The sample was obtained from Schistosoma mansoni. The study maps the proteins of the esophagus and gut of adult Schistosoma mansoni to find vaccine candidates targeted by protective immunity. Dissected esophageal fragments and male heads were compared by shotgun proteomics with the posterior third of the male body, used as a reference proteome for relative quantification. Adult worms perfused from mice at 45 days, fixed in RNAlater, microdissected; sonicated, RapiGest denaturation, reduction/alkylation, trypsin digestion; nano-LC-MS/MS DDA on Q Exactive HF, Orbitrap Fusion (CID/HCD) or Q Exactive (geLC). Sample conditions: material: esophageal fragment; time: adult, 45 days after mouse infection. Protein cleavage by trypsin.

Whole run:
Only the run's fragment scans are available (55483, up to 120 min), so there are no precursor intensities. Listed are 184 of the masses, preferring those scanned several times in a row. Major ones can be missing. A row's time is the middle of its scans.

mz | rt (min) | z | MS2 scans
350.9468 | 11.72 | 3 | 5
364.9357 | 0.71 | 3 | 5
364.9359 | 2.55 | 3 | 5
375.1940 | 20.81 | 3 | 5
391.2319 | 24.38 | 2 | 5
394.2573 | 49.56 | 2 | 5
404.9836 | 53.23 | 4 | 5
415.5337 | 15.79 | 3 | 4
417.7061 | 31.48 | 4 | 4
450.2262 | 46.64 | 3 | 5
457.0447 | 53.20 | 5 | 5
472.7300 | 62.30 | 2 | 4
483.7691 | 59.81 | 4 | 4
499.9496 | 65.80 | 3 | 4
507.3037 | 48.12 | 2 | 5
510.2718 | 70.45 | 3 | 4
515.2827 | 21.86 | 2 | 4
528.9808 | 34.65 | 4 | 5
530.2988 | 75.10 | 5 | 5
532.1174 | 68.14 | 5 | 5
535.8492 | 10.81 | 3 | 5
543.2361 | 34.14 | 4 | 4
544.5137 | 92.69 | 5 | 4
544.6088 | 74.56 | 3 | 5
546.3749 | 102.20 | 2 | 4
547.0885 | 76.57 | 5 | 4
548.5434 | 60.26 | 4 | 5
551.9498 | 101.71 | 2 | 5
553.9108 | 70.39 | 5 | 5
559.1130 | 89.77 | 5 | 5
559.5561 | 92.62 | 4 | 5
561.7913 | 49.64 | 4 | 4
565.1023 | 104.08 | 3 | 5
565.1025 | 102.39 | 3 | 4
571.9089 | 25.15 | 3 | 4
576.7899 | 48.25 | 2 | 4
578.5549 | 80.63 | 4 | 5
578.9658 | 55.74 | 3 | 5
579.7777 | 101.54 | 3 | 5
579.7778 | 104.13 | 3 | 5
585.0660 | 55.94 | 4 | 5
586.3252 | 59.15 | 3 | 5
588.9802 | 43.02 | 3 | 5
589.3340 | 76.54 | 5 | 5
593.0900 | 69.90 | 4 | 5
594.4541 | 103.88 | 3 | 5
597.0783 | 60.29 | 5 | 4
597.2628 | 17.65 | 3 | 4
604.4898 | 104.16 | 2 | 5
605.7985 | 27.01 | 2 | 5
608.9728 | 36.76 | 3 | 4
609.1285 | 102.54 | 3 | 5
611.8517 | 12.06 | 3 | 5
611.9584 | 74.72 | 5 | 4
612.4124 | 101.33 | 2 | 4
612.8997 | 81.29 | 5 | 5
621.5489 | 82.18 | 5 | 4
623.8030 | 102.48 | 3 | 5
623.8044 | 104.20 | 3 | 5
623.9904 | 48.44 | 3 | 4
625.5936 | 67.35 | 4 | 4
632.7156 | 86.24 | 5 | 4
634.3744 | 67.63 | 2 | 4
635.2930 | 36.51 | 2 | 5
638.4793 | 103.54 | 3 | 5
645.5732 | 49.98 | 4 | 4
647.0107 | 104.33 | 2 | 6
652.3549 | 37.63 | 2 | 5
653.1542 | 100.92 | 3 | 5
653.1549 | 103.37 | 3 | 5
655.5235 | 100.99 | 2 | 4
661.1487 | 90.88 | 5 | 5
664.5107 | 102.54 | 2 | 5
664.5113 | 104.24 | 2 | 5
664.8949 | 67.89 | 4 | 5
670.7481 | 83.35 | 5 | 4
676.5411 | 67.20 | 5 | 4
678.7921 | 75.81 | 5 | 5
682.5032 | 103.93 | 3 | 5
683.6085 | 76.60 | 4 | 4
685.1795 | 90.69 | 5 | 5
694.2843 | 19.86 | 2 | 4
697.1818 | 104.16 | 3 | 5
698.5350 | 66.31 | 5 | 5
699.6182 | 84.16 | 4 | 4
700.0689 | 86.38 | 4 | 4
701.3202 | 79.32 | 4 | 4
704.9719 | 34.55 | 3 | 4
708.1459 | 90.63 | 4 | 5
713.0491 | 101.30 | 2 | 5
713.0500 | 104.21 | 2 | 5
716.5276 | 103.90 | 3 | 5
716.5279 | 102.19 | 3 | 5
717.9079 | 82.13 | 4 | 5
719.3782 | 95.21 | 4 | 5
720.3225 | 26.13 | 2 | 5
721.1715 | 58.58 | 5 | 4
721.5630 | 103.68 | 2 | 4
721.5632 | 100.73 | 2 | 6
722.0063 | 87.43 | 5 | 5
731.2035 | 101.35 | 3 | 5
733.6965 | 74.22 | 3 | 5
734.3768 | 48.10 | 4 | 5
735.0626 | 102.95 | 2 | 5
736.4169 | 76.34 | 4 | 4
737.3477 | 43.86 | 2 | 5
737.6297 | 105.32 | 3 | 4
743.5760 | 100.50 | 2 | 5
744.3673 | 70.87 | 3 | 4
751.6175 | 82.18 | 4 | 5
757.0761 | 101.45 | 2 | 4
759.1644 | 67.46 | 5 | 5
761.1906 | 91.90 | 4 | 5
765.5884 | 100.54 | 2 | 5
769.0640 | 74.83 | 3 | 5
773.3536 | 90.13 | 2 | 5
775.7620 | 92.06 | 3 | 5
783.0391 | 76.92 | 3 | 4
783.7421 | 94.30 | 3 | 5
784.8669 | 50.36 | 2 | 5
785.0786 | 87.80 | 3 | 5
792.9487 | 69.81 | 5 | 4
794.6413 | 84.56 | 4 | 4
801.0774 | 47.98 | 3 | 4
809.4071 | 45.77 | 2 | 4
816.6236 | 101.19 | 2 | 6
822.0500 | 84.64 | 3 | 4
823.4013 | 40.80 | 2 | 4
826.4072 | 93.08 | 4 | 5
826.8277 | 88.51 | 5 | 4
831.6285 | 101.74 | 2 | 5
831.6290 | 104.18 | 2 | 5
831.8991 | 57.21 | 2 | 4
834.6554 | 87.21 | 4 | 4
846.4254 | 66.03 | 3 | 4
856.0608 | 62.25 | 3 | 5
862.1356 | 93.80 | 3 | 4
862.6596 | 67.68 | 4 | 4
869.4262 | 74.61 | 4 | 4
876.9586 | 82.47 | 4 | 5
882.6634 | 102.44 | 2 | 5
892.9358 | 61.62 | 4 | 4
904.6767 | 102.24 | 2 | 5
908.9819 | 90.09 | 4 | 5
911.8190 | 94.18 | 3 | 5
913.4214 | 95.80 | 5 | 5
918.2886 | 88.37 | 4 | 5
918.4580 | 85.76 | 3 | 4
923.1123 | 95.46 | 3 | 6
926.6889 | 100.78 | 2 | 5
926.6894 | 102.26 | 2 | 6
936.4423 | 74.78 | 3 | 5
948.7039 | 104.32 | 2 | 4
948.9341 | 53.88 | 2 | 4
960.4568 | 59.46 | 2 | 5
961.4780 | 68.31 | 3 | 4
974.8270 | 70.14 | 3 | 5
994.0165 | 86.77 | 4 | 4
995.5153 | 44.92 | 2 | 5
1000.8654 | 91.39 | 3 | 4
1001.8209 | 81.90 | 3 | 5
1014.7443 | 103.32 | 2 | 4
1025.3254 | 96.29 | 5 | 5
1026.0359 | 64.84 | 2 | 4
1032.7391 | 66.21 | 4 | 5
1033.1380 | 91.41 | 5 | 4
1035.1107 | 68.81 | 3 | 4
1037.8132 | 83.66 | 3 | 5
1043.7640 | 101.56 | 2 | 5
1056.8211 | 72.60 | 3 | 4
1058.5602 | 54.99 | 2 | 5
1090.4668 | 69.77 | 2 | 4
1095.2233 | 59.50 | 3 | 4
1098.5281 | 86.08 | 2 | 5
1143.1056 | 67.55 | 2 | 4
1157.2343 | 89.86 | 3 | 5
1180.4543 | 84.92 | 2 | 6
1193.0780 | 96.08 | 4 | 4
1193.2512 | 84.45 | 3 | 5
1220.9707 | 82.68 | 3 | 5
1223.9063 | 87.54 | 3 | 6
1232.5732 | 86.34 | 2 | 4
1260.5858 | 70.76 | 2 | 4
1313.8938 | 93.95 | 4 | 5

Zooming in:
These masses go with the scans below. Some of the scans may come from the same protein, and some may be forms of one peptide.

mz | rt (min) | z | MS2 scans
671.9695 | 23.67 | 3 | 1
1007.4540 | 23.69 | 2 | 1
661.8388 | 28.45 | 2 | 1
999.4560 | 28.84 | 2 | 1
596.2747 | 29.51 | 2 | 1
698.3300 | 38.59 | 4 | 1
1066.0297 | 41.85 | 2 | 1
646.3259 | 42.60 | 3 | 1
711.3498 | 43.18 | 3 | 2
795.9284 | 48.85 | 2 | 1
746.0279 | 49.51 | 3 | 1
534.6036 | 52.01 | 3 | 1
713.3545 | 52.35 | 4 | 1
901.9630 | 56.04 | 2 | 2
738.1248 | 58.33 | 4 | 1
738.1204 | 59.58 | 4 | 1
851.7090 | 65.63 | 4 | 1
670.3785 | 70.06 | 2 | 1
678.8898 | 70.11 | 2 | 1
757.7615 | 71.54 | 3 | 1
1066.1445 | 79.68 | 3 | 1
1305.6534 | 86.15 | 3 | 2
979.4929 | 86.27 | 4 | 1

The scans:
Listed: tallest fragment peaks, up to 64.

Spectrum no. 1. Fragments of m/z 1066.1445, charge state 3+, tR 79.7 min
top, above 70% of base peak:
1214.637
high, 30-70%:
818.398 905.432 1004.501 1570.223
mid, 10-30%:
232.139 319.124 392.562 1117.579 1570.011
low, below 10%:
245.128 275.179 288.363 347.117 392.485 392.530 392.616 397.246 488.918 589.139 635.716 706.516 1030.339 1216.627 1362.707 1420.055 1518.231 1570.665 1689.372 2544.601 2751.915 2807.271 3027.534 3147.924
Ion assignments: y2 +GR = 232.139, y8 = 818.398, y9 +S = 905.432, y10 +V = 1004.501, y11 +I = 1117.579, y12 +P = 1214.637, b2 +C[Carbamidomethyl]W = 347.117, a2 = 319.124, internal-FP = 245.128, internal-PIVS = 397.246
Proposed sequence: C[Carbamidomethyl]WFDDGFM[Oxidation]HYYSPIFPIVSPSSVTDGR
Assignment confidence: fairly high, 90%

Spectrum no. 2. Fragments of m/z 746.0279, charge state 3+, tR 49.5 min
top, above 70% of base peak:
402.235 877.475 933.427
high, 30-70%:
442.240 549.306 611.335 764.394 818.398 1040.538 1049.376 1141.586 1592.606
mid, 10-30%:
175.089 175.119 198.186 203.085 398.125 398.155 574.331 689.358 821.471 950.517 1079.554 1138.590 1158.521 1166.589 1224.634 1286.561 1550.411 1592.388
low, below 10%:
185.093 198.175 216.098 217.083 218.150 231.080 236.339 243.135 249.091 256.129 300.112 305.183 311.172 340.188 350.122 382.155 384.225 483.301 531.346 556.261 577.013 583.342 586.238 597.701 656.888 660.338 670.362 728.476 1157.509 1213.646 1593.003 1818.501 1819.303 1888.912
Ion assignments: y1 +R = 175.119, y5 = 574.331, y6 +D = 689.358, y7 +E = 818.398, y8 +D = 933.427, y10 +SH = 1157.509, y11 +E = 1286.561, b2 +C[Pyro-carbamidomethyl]R = 300.112, b5 +VIV = 611.335, b7 +PL = 821.471, b8 +E = 950.517, b9 +E = 1079.554, b10 +S = 1166.589, b3-NH3 = 382.155, b7-H2O++ = 402.235, a5 = 583.342, a10 = 1138.590, internal-PLE = 340.188, internal-PLEES = 556.261
Proposed sequence: C[Pyro-carbamidomethyl]RVIVPLEESHDEDAQLSR
Assignment confidence: medium, 75%

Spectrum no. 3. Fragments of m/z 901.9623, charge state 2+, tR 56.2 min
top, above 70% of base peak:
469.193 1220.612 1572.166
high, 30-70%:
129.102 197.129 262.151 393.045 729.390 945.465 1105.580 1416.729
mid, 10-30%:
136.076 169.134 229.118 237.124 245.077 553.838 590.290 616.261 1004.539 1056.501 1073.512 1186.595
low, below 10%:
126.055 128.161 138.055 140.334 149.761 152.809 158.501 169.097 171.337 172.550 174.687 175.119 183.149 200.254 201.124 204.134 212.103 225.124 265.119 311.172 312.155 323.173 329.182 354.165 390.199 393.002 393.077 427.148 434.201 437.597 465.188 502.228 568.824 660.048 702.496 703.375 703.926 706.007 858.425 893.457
Ion assignments: y1 +R = 175.119, y2 +S = 262.151, y4 +GD = 434.201, y6 +GV = 590.290, y7 +I = 703.375, y10 +TSL = 1004.539, y11 +T = 1105.580, y12 +D = 1220.612, y14 +PV = 1416.729, b2 +LD = 229.118, a2 = 201.124, internal-PVD = 312.155
Proposed sequence: LDGTPVDTTSLIGVGDSR
Assignment confidence: high, 99%

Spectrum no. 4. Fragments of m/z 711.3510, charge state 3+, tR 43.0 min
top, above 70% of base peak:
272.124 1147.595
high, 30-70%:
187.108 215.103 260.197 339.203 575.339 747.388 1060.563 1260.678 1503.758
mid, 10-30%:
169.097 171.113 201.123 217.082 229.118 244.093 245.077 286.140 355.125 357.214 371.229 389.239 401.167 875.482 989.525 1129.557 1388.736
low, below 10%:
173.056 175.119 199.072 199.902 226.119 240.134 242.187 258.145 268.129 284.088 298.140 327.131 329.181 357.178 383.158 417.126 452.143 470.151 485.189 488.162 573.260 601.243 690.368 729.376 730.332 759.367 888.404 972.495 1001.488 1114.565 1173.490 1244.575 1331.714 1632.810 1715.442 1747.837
Ion assignments: y2 +LK = 260.197, y3 +E = 389.239, y5 +SV = 575.339, y6 +D = 690.368, y7 +G = 747.388, y8 +K = 875.482, y9 +N = 989.525, y10 +A = 1060.563, y11 +S = 1147.595, y12 +L = 1260.678, y13 +A = 1331.714, y14 +G = 1388.736, y15 +N[Deamidated] = 1503.758, y16 +E = 1632.810, y17 +D = 1747.837, b2 +VD = 215.103, b3 +G = 272.124, y2-H2O = 242.187, y3-H2O = 371.229, y7-H2O = 729.376, y9-NH3 = 972.495, a2 = 187.108, internal-GL = 171.113, internal-DG = 173.056, internal-LS = 201.123, internal-DE-CO = 217.082, internal-LD = 229.118, internal-N[Deamidated]GA = 244.093, internal-DE = 245.077, internal-DGL = 286.140, internal-GALS = 329.181, internal-N[Deamidated]GAL = 357.178, internal-DGLD = 401.167, internal-DEN[Deamidated]G = 417.126
Proposed sequence: VDGLDEN[Deamidated]GALSANKGDSVELK
Assignment confidence: fairly high, 95%

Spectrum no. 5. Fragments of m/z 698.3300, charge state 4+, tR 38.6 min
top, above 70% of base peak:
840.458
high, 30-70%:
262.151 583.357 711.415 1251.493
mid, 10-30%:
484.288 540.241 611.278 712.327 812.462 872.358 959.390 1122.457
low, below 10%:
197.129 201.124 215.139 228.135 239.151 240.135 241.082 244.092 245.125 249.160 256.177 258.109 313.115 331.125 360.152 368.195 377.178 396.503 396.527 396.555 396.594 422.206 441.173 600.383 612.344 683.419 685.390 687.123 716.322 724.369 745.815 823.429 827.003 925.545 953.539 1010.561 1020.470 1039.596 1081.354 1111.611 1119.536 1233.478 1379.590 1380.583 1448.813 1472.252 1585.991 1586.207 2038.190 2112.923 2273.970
Ion assignments: y2 +SR = 262.151, y3 +D = 377.178, y4 +Y = 540.241, y5 +A = 611.278, y6 +T = 712.327, y7 +C[Carbamidomethyl] = 872.358, y8 +S = 959.390, y9 +Y = 1122.457, y10 +E = 1251.493, y11 +K = 1379.590, b2 +VR = 256.177, b4 +VE = 484.288, b5 +V = 583.357, b6 +Q = 711.415, b7 +E = 840.458, b8 +I = 953.539, b9 +G = 1010.561, b10 +T = 1111.611, y2-NH3 = 245.125, y3-NH3 = 360.152, y10-H2O = 1233.478, y12-NH3++ = 745.815, b2-NH3 = 239.151, b7-NH3 = 823.429, a6 = 683.419, a7 = 812.462, a8 = 925.545, internal-VQ = 228.135, internal-DQ = 244.092, internal-QE = 258.109, internal-GTGD = 331.125, y11 isotope = 1380.583
Proposed sequence: VRVEVQEIGTGDQKEYSC[Carbamidomethyl]TAYDSR
Assignment confidence: high, 99%

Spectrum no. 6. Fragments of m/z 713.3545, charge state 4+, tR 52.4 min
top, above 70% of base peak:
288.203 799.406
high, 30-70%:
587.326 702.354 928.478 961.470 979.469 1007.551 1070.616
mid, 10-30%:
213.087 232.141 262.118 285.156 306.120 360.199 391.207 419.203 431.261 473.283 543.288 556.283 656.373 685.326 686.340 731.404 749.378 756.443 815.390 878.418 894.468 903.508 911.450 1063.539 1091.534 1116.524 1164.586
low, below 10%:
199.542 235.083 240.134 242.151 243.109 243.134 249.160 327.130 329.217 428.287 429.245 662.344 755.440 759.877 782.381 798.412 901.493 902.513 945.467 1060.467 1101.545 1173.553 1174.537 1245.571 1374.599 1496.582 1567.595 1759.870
Ion assignments: y2 +GR = 232.141, y3 +Q = 360.199, y4 +L = 473.283, y5 +N = 587.326, y6 +D = 702.354, y7 +P = 799.406, y15 = 1759.870, b3 +SKI = 329.217, b7 = 815.390, b8 +L = 928.478, b9 +Y = 1091.534, y6-NH3 = 685.326, y7-NH3 = 782.381, y9-NH3 = 1060.467, b8-NH3 = 911.450, a9 = 1063.539, internal-PDN = 327.130
Proposed sequence: SKIQNDELYLEGIRNDYPDNLQGR
Assignment confidence: fairly high, 90%

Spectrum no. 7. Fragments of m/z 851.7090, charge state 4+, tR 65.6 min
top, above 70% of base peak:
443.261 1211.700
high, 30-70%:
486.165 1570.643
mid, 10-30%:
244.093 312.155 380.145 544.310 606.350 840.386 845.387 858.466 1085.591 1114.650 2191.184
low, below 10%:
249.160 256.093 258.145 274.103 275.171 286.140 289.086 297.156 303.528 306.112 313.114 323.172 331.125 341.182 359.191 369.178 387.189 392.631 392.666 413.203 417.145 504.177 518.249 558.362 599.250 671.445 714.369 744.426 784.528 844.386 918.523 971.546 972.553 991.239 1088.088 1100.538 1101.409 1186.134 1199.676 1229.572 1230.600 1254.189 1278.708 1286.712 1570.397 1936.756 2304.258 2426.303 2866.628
Ion assignments: y5 = 558.362, y6 +I = 671.445, y7 +L = 784.528, y11 = 1278.708, y20 = 2191.184, y21 +I = 2304.258, b3 +LDG = 286.140, b4 +T = 387.189, b11 = 1100.538, b4-H2O = 369.178, a3 = 258.145, a4 = 359.191
Proposed sequence: LDGTPVDTTSLIGVGDSRLEVNENHLILQGLK
Assignment confidence: fairly high, 90%

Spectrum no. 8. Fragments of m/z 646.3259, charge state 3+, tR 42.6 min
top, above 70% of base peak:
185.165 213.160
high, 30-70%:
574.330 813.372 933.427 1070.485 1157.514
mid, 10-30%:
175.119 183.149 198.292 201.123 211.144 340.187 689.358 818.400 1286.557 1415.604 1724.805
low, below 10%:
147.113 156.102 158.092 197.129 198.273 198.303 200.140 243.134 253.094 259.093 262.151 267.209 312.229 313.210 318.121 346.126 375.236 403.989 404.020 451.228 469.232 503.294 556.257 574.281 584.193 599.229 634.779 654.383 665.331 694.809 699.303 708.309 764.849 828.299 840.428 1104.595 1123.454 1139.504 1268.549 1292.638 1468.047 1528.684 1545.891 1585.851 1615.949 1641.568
Ion assignments: y1 +R = 175.119, y2 +S = 262.151, y3 +L = 375.236, y4 +Q = 503.294, y5 +A = 574.330, y6 +D = 689.358, y7 +E = 818.400, y8 +D = 933.427, y9 +H = 1070.485, y10 +S = 1157.514, y11 +E = 1286.557, y12 +E = 1415.604, y12++ = 708.309, y13 +L = 1528.684, y13++ = 764.849, y14++ +P = 813.372, y15 +V = 1724.805, b2 +VI = 213.160, b3 +V = 312.229, y1-NH3 = 158.092, y10-H2O = 1139.504, y11-H2O = 1268.549, y11-H2O++ = 634.779, y12-H2O++ = 699.303, a2 = 185.165, internal-PL-CO = 183.149, internal-VP = 197.129, internal-LS = 201.123, internal-PL = 211.144, internal-LE = 243.134, internal-HD = 253.094, internal-EE = 259.093, internal-PLE = 340.187, internal-EES = 346.126, internal-PLEE = 469.232, internal-PLEES = 556.257
Proposed sequence: VIVPLEESHDEDAQLSR
Assignment confidence: high, 99%

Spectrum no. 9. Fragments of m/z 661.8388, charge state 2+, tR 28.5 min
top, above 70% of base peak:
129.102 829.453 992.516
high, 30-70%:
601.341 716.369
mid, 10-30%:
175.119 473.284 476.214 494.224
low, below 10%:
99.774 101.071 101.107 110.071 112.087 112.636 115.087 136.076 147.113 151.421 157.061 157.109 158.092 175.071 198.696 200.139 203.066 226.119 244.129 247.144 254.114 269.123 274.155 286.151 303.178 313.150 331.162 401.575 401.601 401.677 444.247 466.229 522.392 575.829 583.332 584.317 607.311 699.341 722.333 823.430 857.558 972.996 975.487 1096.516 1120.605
Ion assignments: y1 +R = 175.119, y2 +Q = 303.178, y4 +GI = 473.284, y5 +Q = 601.341, y6 +D = 716.369, y7 +L = 829.453, y8 +Y = 992.516, y9 +K = 1120.605, b2 +SD = 203.066, b3 +K = 331.162, b4 +Y = 494.224, b5 +L = 607.311, b6 +D = 722.333, y1-H2O = 157.109, y1-NH3 = 158.092, y2-NH3 = 286.151, y5-NH3 = 584.317, y6-NH3 = 699.341, y8-NH3 = 975.487, b3-H2O = 313.150, b4-H2O = 476.214, a2 = 175.071, a4 = 466.229, internal-DK = 244.129, imm Q = 101.071, imm K = 101.107, imm R-NH3 = 112.087, imm Y = 136.076
Proposed sequence: SDKYLDQGIQR
Assignment confidence: high, 99%

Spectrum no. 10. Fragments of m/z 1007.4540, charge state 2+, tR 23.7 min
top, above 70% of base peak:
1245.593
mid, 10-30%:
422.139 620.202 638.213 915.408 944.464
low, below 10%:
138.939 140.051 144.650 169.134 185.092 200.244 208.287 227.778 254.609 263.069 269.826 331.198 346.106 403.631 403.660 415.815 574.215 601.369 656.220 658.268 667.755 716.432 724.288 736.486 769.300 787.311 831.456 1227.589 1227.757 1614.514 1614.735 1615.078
Ion assignments: y3 +PSK = 331.198, y6 +KEK = 716.432, y7 +D = 831.456, y11 = 1245.593, b5 = 656.220, b6 +I = 769.300, y11-H2O = 1227.589, b3-H2O = 422.139, b5-H2O = 638.213, internal-PS = 185.092, internal-M[Oxidation]D = 263.069, internal-PSDDDK = 658.268
Proposed sequence: EYM[Oxidation]DTIPSDDDKEKPSK
Assignment confidence: fairly high, 90%

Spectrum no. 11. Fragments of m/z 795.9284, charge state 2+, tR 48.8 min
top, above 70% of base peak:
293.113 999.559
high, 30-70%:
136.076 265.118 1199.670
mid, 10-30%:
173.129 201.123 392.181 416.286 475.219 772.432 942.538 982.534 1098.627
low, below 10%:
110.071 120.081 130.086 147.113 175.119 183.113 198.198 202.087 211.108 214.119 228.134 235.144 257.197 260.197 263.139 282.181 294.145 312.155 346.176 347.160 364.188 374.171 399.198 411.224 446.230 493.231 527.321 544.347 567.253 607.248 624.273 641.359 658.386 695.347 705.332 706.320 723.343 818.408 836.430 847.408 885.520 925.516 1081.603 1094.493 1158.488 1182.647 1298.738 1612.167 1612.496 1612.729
Ion assignments: y1 +K = 147.113, y2 +L = 260.197, y4 +GV = 416.286, y5 +Q = 544.347, y6 +N = 658.386, y7 +N = 772.432, y8 +L = 885.520, y9 +G = 942.538, y10 +G = 999.559, y11 +V = 1098.627, y12 +T = 1199.670, y13 +V = 1298.738, b2 +YE = 293.113, b3 +V = 392.181, b4 +T = 493.231, y1-NH3 = 130.086, y5-NH3 = 527.321, y6-NH3 = 641.359, y9-NH3 = 925.516, y10-NH3 = 982.534, y11-NH3 = 1081.603, y12-NH3 = 1182.647, b3-H2O = 374.171, b4-H2O = 475.219, a2 = 265.118, a3 = 364.188, internal-VT-CO = 173.129, internal-VT-H2O = 183.113, internal-VT = 201.123, internal-VGG = 214.119, internal-LN = 228.134, internal-GLNN = 399.198, imm Y = 136.076
Proposed sequence: YEVTVGGLNNQGVLK
Assignment confidence: high, 99%

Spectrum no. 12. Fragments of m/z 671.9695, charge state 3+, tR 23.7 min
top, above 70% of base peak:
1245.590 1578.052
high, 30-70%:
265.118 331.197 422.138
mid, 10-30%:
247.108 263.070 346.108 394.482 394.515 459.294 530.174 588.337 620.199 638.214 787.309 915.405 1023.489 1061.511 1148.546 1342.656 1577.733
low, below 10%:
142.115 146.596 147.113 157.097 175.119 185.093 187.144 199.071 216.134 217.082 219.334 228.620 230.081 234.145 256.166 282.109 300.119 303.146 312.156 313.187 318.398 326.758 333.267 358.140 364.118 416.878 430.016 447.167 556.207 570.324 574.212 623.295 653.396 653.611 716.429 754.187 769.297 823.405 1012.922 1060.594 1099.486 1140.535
The same neutral mass as scan 10, at another charge and at about the same time. Shared peaks include scan 10's b6, y3, y6 and y11.
Ion assignments: y1 +K = 147.113, y2 +S = 234.145, y3 +P = 331.197, y4 +K = 459.294, y5 +E = 588.337, y6 +K = 716.429, y9 +DDD = 1061.511, y10 +S = 1148.546, y11 +P = 1245.590, y11++ = 623.295, b6 = 769.297, y2-H2O = 216.134, y3-H2O = 313.187, y3-H2O++ = 157.097, y5-H2O = 570.324, b3-H2O = 422.138, b5-H2O = 638.214, a2 = 265.118, internal-PSD-H2O = 282.109, internal-PSD = 300.119, internal-M[Oxidation]DT-H2O = 346.108, internal-M[Oxidation]DT = 364.118, internal-PSDDD = 530.174
Proposed sequence: EYM[Oxidation]DTIPSDDDKEKPSK
Assignment confidence: high, 99%

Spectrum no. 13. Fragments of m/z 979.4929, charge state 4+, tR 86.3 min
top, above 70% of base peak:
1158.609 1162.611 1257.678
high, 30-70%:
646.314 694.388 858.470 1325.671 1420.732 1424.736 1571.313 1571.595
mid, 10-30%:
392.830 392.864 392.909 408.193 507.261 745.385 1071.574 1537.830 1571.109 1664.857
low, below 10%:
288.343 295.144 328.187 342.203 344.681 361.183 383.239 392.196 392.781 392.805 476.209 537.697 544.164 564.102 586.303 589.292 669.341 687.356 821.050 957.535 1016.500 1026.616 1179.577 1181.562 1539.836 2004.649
Ion assignments: y3 +HVK = 383.239, y6 +PVD = 694.388, y10 = 1162.611, y11 +Y = 1325.671, y12 +V = 1424.736, y13 +I = 1537.830, y27++ = 1571.313, b5 = 586.303, b6 +T = 687.356, b6-H2O = 669.341, internal-LVD = 328.187, internal-DLI = 342.203
Proposed sequence: IQC[Carbamidomethyl]LATSYNDGVTYYSTLVDLIVYPEEIPVDHVK
Assignment confidence: fairly high, 90%
Looks chimeric with: FFPFYVSNVLVGLDEGR/2 at m/z 980.01, with b2 = 295.144, y3 = 361.183, b3 = 392.196, y4 = 476.209, y5 = 589.292, y6 = 646.314, y7 = 745.385, y8 = 858.470, y9 = 957.535, y10 = 1071.574, y11 = 1158.609, y12 = 1257.678, y15 = 1664.857

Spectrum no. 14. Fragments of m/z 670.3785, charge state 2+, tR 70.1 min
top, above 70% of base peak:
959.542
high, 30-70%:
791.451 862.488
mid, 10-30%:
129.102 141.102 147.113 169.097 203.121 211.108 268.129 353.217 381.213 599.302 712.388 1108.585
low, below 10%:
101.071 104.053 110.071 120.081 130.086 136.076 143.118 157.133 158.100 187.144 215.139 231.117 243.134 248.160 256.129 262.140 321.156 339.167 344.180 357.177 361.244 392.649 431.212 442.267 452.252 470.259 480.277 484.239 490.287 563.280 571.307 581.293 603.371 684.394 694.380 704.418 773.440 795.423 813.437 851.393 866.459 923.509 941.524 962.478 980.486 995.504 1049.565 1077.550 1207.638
Ion assignments: y1 +K = 147.113, y2 +T = 248.160, y3 +L = 361.244, y4 +E = 490.287, y5 +L = 603.371, y6 +T = 704.418, y7 +S = 791.451, y8 +A = 862.488, y9 +P = 959.542, y9++ = 480.277, b2 +LN[Ammonia-loss] = 211.108, b3 +G = 268.129, b4 +L = 381.213, y1-H2O = 129.102, y1-NH3 = 130.086, y7-H2O = 773.440, y9-H2O = 941.524, b10-NH3 = 962.478, a4 = 353.217, internal-PA-CO = 141.102, internal-PA = 169.097, internal-TL-CO = 187.144, internal-TL = 215.139, internal-LE = 243.134, internal-PAS = 256.129, internal-TLE = 344.180, internal-PAST = 357.177, internal-STLE = 431.212, internal-PASTL = 470.259, internal-PASTLE = 599.302
Proposed sequence: LN[Ammonia-loss]GLPASTLELTK
Assignment confidence: medium, 75%

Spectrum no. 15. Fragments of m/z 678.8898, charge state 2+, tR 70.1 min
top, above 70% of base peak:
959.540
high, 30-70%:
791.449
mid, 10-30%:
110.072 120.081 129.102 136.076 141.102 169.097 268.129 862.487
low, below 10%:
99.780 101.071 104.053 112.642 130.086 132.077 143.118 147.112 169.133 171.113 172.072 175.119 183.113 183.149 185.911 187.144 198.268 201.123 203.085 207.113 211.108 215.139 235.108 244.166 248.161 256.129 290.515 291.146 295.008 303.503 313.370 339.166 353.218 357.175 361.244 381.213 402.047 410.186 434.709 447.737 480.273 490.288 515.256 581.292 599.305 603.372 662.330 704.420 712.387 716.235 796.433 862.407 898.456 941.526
Ion assignments: y1 +K = 147.112, y2 +T = 248.161, y3 +L = 361.244, y4 +E = 490.288, y5 +L = 603.372, y6 +T = 704.420, y7 +S = 791.449, y8 +A = 862.487, y9 +P = 959.540, y9++ = 480.273, y1-H2O = 129.102, y1-NH3 = 130.086, y9-H2O = 941.526, b2-NH3 = 211.108, b3-NH3 = 268.129, b4-NH3 = 381.213, internal-PA-CO = 141.102, internal-GL-CO = 143.118, internal-PA = 169.097, internal-GL = 171.113, internal-NG = 172.072, internal-TL-CO = 187.144, internal-TL = 215.139, internal-PAS = 256.129, internal-PAST = 357.175, internal-PASTLE = 599.305
Proposed sequence: LNGLPASTLELTK
Assignment confidence: high, 99%

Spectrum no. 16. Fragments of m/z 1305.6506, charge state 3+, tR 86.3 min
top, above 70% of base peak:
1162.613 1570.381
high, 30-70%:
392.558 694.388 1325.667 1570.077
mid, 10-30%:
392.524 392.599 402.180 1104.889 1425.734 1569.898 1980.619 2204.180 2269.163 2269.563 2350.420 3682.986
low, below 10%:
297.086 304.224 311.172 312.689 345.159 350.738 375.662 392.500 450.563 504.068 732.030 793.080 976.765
The same neutral mass as scan 13, at another charge and at about the same time. Shared peaks include that scan's y6, y10 and y11.
Ion assignments: y6 = 694.388, y10 = 1162.613, y11 +Y = 1325.667, b3 +IQC[Carbamidomethyl] = 402.180, internal-C[Carbamidomethyl]LA = 345.159
Proposed sequence: IQC[Carbamidomethyl]LATSYNDGVTYYSTLVDLIVYPEEIPVDHVK
Assignment confidence: low, 60%

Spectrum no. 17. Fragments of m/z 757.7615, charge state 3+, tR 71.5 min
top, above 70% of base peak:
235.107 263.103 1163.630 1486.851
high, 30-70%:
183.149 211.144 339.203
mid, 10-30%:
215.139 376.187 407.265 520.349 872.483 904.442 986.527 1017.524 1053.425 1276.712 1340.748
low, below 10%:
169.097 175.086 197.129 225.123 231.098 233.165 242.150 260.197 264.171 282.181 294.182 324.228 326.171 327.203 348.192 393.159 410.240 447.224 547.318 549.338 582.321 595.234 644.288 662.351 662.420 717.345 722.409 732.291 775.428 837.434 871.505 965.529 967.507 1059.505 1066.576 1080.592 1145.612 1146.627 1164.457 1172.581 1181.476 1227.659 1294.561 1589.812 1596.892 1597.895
Ion assignments: y2 +IK = 260.197, y3 +F = 407.265, y4 +I = 520.349, y6 +SD = 722.409, y7 +D = 837.434, y8 +K = 965.529, y9 +T = 1066.576, y10 +P = 1163.630, y10++ = 582.321, y11 +I = 1276.712, y13 +PI = 1486.851, b2 +DF = 263.103, b3 +I = 376.187, b4 +A = 447.224, b14++ = 775.428, y10-H2O = 1145.612, y14-H2O = 1596.892, y14-NH3 = 1597.895, a2 = 235.107, a3 = 348.192, internal-AP = 169.097, internal-PI-CO = 183.149, internal-PI = 211.144, internal-IQ = 242.150, internal-IAP = 282.181, internal-PII = 324.228, internal-PTK = 327.203, internal-PIQ = 339.203, internal-APIQ = 410.240, internal-PIQPI = 549.338, internal-PTKDSD = 644.288, internal-PIQPII = 662.420
Proposed sequence: DFIAPIQPIIPTKDSDIFIK
Assignment confidence: high, 99%
Looks chimeric with: MGDNFRPIQLLNPIDTLASR/3 at m/z 757.74, with y5 = 547.318, y6 = 662.351, y8 = 872.483, y9 = 986.527, b9 = 1059.505, b10 = 1172.581, y12 = 1340.748

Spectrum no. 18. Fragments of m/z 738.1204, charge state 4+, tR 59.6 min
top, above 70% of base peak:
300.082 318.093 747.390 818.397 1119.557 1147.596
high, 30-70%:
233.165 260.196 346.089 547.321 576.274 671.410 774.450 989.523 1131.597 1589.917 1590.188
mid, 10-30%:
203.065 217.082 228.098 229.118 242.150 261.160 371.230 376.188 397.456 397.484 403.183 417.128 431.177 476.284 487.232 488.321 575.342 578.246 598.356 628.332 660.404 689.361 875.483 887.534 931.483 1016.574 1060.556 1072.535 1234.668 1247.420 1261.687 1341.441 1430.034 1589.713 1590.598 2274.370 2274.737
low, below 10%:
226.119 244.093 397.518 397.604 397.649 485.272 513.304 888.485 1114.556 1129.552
Against scan 4, the neutral mass is about 817.42 Da heavier. The peaks in common include that scan's y2, y5, y7, y8, y9, y10 and y11.
Ion assignments: y2 +LK = 260.196, y5 +SVE = 575.342, y7 +GD = 747.390, y8 +K = 875.483, y9 +N = 989.523, y10 +A = 1060.556, y11 +S = 1147.596, b2 +DS = 203.065, b3 +D = 318.093, b4 +I = 431.177, b5 +F = 578.246, y3-H2O = 371.230, b3-H2O = 300.082, b10-H2O = 1072.535, a4 = 403.183, internal-GAL = 242.150, internal-DIF = 376.188, internal-FIKV = 488.321
Proposed sequence: DSDIFIKVDGLDENGALSANKGDSVELK
Assignment confidence: fairly high, 90%

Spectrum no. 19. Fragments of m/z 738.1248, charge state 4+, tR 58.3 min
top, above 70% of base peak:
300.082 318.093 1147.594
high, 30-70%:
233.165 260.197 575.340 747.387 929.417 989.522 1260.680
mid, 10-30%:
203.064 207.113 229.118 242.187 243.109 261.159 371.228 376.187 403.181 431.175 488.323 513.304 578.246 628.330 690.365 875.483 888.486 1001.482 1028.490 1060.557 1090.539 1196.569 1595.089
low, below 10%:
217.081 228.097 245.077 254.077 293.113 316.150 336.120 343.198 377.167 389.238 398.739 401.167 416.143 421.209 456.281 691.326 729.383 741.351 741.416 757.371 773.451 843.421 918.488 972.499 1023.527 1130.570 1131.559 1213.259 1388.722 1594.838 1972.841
The same precursor as scan 18. Recurring here: scan 18's b5, y2, y5, y7, y8, y9, y10 and y11.
Ion assignments: y2 +LK = 260.197, y3 +E = 389.238, y5 +SV = 575.340, y6 +D = 690.365, y7 +G = 747.387, y8 +K = 875.483, y9 +N = 989.522, y10 +A = 1060.557, y11 +S = 1147.594, y12 +L = 1260.680, y14 +GA = 1388.722, b2 +DS = 203.064, b3 +D = 318.093, b4 +I = 431.175, b5 +F = 578.246, b6 +I = 691.326, b8 +KV = 918.488, b10 +DG = 1090.539, b22++ = 1130.570, y2-H2O = 242.187, y3-H2O = 371.228, y7-H2O = 729.383, y9-NH3 = 972.499, b3-H2O = 300.082, a4 = 403.181, internal-DE-CO = 217.081, internal-DI = 229.118, internal-IF-CO = 233.165, internal-NGA = 243.109, internal-DE = 245.077, internal-IF = 261.159, internal-SDI = 316.150, internal-KVD = 343.198, internal-DIF = 376.187, internal-DGLD = 401.167, internal-DENG = 416.143, internal-IKVD = 456.281, internal-FIKV = 488.323
Proposed sequence: DSDIFIKVDGLDENGALSANKGDSVELK
Assignment confidence: high, 99%

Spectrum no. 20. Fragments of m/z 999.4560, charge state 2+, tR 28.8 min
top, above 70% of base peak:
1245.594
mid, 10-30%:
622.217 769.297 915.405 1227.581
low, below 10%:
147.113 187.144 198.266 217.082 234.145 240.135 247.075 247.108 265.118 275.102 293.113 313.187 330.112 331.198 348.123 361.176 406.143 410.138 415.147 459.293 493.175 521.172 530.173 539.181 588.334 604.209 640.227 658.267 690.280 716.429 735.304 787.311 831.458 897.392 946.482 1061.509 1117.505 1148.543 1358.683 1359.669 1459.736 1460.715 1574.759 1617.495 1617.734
Against scan 12, the neutral mass is about 15.99 Da lighter. Shared peaks include scan 12's y2, y3, y4, y5, y6, y9, y10 and y11.
Ion assignments: y1 +K = 147.113, y2 +S = 234.145, y3 +P = 331.198, y4 +K = 459.293, y5 +E = 588.334, y6 +K = 716.429, y7 +D = 831.458, y8 +D = 946.482, y9 +D = 1061.509, y10 +S = 1148.543, y11 +P = 1245.594, y12 +I = 1358.683, y13 +T = 1459.736, y14 +D = 1574.759, b2 +EY = 293.113, b4 +MD = 539.181, b5 +T = 640.227, y3-H2O = 313.187, y11-H2O = 1227.581, b2-H2O = 275.102, b3-H2O = 406.143, b4-H2O = 521.172, b5-H2O = 622.217, b6-H2O = 735.304, a2 = 265.118, internal-DT = 217.082, internal-MD = 247.075, internal-MDT-H2O = 330.112, internal-MDT = 348.123, internal-YMD = 410.138, internal-PSDD = 415.147, internal-PSDDD = 530.173, internal-PSDDDK = 658.267
Proposed sequence: EYMDTIPSDDDKEKPSK
Assignment confidence: high, 99%

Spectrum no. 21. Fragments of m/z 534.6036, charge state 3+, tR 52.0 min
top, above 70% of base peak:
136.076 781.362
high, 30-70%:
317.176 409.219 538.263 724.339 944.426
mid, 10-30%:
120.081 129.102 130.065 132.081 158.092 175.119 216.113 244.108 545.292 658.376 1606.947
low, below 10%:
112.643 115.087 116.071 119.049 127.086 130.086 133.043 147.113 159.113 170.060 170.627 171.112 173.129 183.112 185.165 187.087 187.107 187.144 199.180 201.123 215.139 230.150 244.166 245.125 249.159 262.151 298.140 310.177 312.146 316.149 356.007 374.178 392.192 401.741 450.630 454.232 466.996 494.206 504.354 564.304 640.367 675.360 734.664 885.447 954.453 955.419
Ion assignments: y1 +R = 175.119, y2 +S = 262.151, y3 +F = 409.219, y4 +E = 538.263, y5 +W = 724.339, y6 +G = 781.362, y7 +Y = 944.426, b2 +TK = 230.150, b5 +ESV = 545.292, b6 +L = 658.376, y1-NH3 = 158.092, y2-NH3 = 245.125, y3-NH3 = 392.192, b6-H2O = 640.367, internal-SV-CO = 159.113, internal-SV = 187.107, internal-GW-CO = 216.113, internal-GW = 244.108, internal-ESV-H2O = 298.140, internal-ESV = 316.149, imm F = 120.081, imm Y = 136.076
Proposed sequence: TKESVLYGWEFSR
Assignment confidence: high, 98%

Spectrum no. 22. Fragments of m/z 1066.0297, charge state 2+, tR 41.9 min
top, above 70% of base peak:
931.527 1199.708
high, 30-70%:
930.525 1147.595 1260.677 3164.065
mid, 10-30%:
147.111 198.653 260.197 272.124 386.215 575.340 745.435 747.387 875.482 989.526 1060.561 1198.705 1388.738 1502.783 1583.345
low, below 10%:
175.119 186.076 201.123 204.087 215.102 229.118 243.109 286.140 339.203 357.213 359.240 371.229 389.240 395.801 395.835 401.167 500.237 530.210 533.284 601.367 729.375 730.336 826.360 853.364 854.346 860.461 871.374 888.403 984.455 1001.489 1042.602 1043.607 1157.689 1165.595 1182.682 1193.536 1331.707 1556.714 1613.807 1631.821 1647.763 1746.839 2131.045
Relative to scan 4, the neutral mass is about 0.99 Da lighter. The peaks in common include that scan's y7, y8, y9, y10, y11, y12, y13 and y14. Shifted by that mass: scan 4's y15 to 1502.783, y16 to 1631.821, y17 to 1746.839.
Ion assignments: y1 +K = 147.111, y2 +L = 260.197, y3 +E = 389.240, y5 +SV = 575.340, y7 +GD = 747.387, y8 +K = 875.482, y9 +N = 989.526, y10 +A = 1060.561, y11 +S = 1147.595, y12 +L = 1260.677, y13 +A = 1331.707, y14 +G = 1388.738, y15 +N = 1502.783, y16 +E = 1631.821, y17 +D = 1746.839, b2 +VD = 215.102, b3 +G = 272.124, b5 +LD = 500.237, b9 = 871.374, b10 +L = 984.455, b16 = 1556.714, y3-H2O = 371.229, y7-H2O = 729.375, y16-H2O = 1613.807, b9-H2O = 853.364, b9-NH3 = 854.346, parent = 2131.045, internal-LS = 201.123, internal-LD = 229.118, internal-NGA = 243.109, internal-DGL = 286.140, internal-DGLD = 401.167
Proposed sequence: VDGLDENGALSANKGDSVELK
Assignment confidence: high, 99%

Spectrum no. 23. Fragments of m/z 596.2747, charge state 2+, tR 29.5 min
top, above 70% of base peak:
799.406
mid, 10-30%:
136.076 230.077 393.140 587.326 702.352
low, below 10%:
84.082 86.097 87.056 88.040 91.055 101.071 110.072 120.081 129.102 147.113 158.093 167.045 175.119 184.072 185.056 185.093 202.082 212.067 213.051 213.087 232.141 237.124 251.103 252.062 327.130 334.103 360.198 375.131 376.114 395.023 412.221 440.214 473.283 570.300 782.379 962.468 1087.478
Compared with scan 6, this peptide measures about 1658.85 Da lighter. Recurring here: scan 6's y2, y3, y4, y5, y6 and y7.
Ion assignments: y1 +R = 175.119, y2 +G = 232.141, y3 +Q = 360.198, y4 +L = 473.283, y5 +N = 587.326, y6 +D = 702.352, y7 +P = 799.406, y8 +Y = 962.468, b2 +ND = 230.077, b3 +Y = 393.140, y1-NH3 = 158.093, y5-NH3 = 570.300, y7-NH3 = 782.379, b2-H2O = 212.067, b2-NH3 = 213.051, b3-H2O = 375.131, b3-NH3 = 376.114, a1 = 87.056, a2 = 202.082, internal-PD-CO = 185.093, internal-PD = 213.087, internal-PDN = 327.130, internal-PDNL = 440.214, imm L/I = 86.097, imm D = 88.040, imm Q = 101.071, imm Y = 136.076
Proposed sequence: NDYPDNLQGR
Assignment confidence: high, 99%

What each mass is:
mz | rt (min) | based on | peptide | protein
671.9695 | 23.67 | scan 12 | EYM[Oxidation]DTIPSDDDKEKPSK | Basement membrane-specific heparan sulfate proteoglycan core protein (A0A5K4F322)
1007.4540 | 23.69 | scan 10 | EYM[Oxidation]DTIPSDDDKEKPSK | Basement membrane-specific heparan sulfate proteoglycan core protein (A0A5K4F322)
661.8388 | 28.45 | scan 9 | SDKYLDQGIQR | Basement membrane-specific heparan sulfate proteoglycan core protein (A0A5K4F322)
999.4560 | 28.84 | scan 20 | EYMDTIPSDDDKEKPSK | Basement membrane-specific heparan sulfate proteoglycan core protein (A0A5K4F322)
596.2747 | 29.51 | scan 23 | NDYPDNLQGR | Basement membrane-specific heparan sulfate proteoglycan core protein (A0A5K4F322)
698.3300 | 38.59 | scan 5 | VRVEVQEIGTGDQKEYSC[Carbamidomethyl]TAYDSR | Basement membrane-specific heparan sulfate proteoglycan core protein (A0A5K4F322)
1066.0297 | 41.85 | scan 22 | VDGLDENGALSANKGDSVELK | Basement membrane-specific heparan sulfate proteoglycan core protein (A0A5K4F322)
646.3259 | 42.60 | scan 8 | VIVPLEESHDEDAQLSR | Basement membrane-specific heparan sulfate proteoglycan core protein (A0A5K4F322)
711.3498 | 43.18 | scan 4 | VDGLDEN[Deamidated]GALSANKGDSVELK | Basement membrane-specific heparan sulfate proteoglycan core protein (A0A5K4F322)
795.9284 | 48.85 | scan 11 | YEVTVGGLNNQGVLK | Basement membrane-specific heparan sulfate proteoglycan core protein (A0A5K4F322)
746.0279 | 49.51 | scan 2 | C[Pyro-carbamidomethyl]RVIVPLEESHDEDAQLSR (uncertain) | Basement membrane-specific heparan sulfate proteoglycan core protein (A0A5K4F322), if the peptide is right
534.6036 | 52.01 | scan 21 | TKESVLYGWEFSR | Basement membrane-specific heparan sulfate proteoglycan core protein (A0A5K4F322)
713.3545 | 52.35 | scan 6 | SKIQNDELYLEGIRNDYPDNLQGR | Basement membrane-specific heparan sulfate proteoglycan core protein (A0A5K4F322)
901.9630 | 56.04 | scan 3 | LDGTPVDTTSLIGVGDSR | Basement membrane-specific heparan sulfate proteoglycan core protein (A0A5K4F322)
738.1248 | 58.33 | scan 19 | DSDIFIKVDGLDENGALSANKGDSVELK | Basement membrane-specific heparan sulfate proteoglycan core protein (A0A5K4F322)
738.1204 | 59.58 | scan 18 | DSDIFIKVDGLDENGALSANKGDSVELK | Basement membrane-specific heparan sulfate proteoglycan core protein (A0A5K4F322)
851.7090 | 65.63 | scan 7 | LDGTPVDTTSLIGVGDSRLEVNENHLILQGLK | Basement membrane-specific heparan sulfate proteoglycan core protein (A0A5K4F322)
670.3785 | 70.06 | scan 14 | LN[Ammonia-loss]GLPASTLELTK (uncertain) | Basement membrane-specific heparan sulfate proteoglycan core protein (A0A5K4F322), if the peptide is right
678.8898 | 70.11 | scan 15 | LNGLPASTLELTK | Basement membrane-specific heparan sulfate proteoglycan core protein (A0A5K4F322)
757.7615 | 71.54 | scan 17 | DFIAPIQPIIPTKDSDIFIK | Basement membrane-specific heparan sulfate proteoglycan core protein (A0A5K4F322)
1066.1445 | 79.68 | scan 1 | C[Carbamidomethyl]WFDDGFM[Oxidation]HYYSPIFPIVSPSSVTDGR | Basement membrane-specific heparan sulfate proteoglycan core protein (A0A5K4F322)
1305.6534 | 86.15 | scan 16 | IQC[Carbamidomethyl]LATSYNDGVTYYSTLVDLIVYPEEIPVDHVK (uncertain) | Basement membrane-specific heparan sulfate proteoglycan core protein (A0A5K4F322), if the peptide is right
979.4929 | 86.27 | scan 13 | IQC[Carbamidomethyl]LATSYNDGVTYYSTLVDLIVYPEEIPVDHVK | Basement membrane-specific heparan sulfate proteoglycan core protein (A0A5K4F322)

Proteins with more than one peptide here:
- Scans 1, 3, 4, 5, 6, 7, 8, 9, 10, 11, 12, 13, 15, 17, 18, 19, 20, 21, 22 and 23: 16 peptides of Basement membrane-specific heparan sulfate proteoglycan core protein (A0A5K4F322). These scans cover residues 3039-3072, 3119-3163, 3174-3190, 3214-3254, 3285-3297, 3338-3348, 3376-3390, 3439-3513 and 3582-3598 of its 6807 residues. Scans 2, 14 and 16 may belong here too.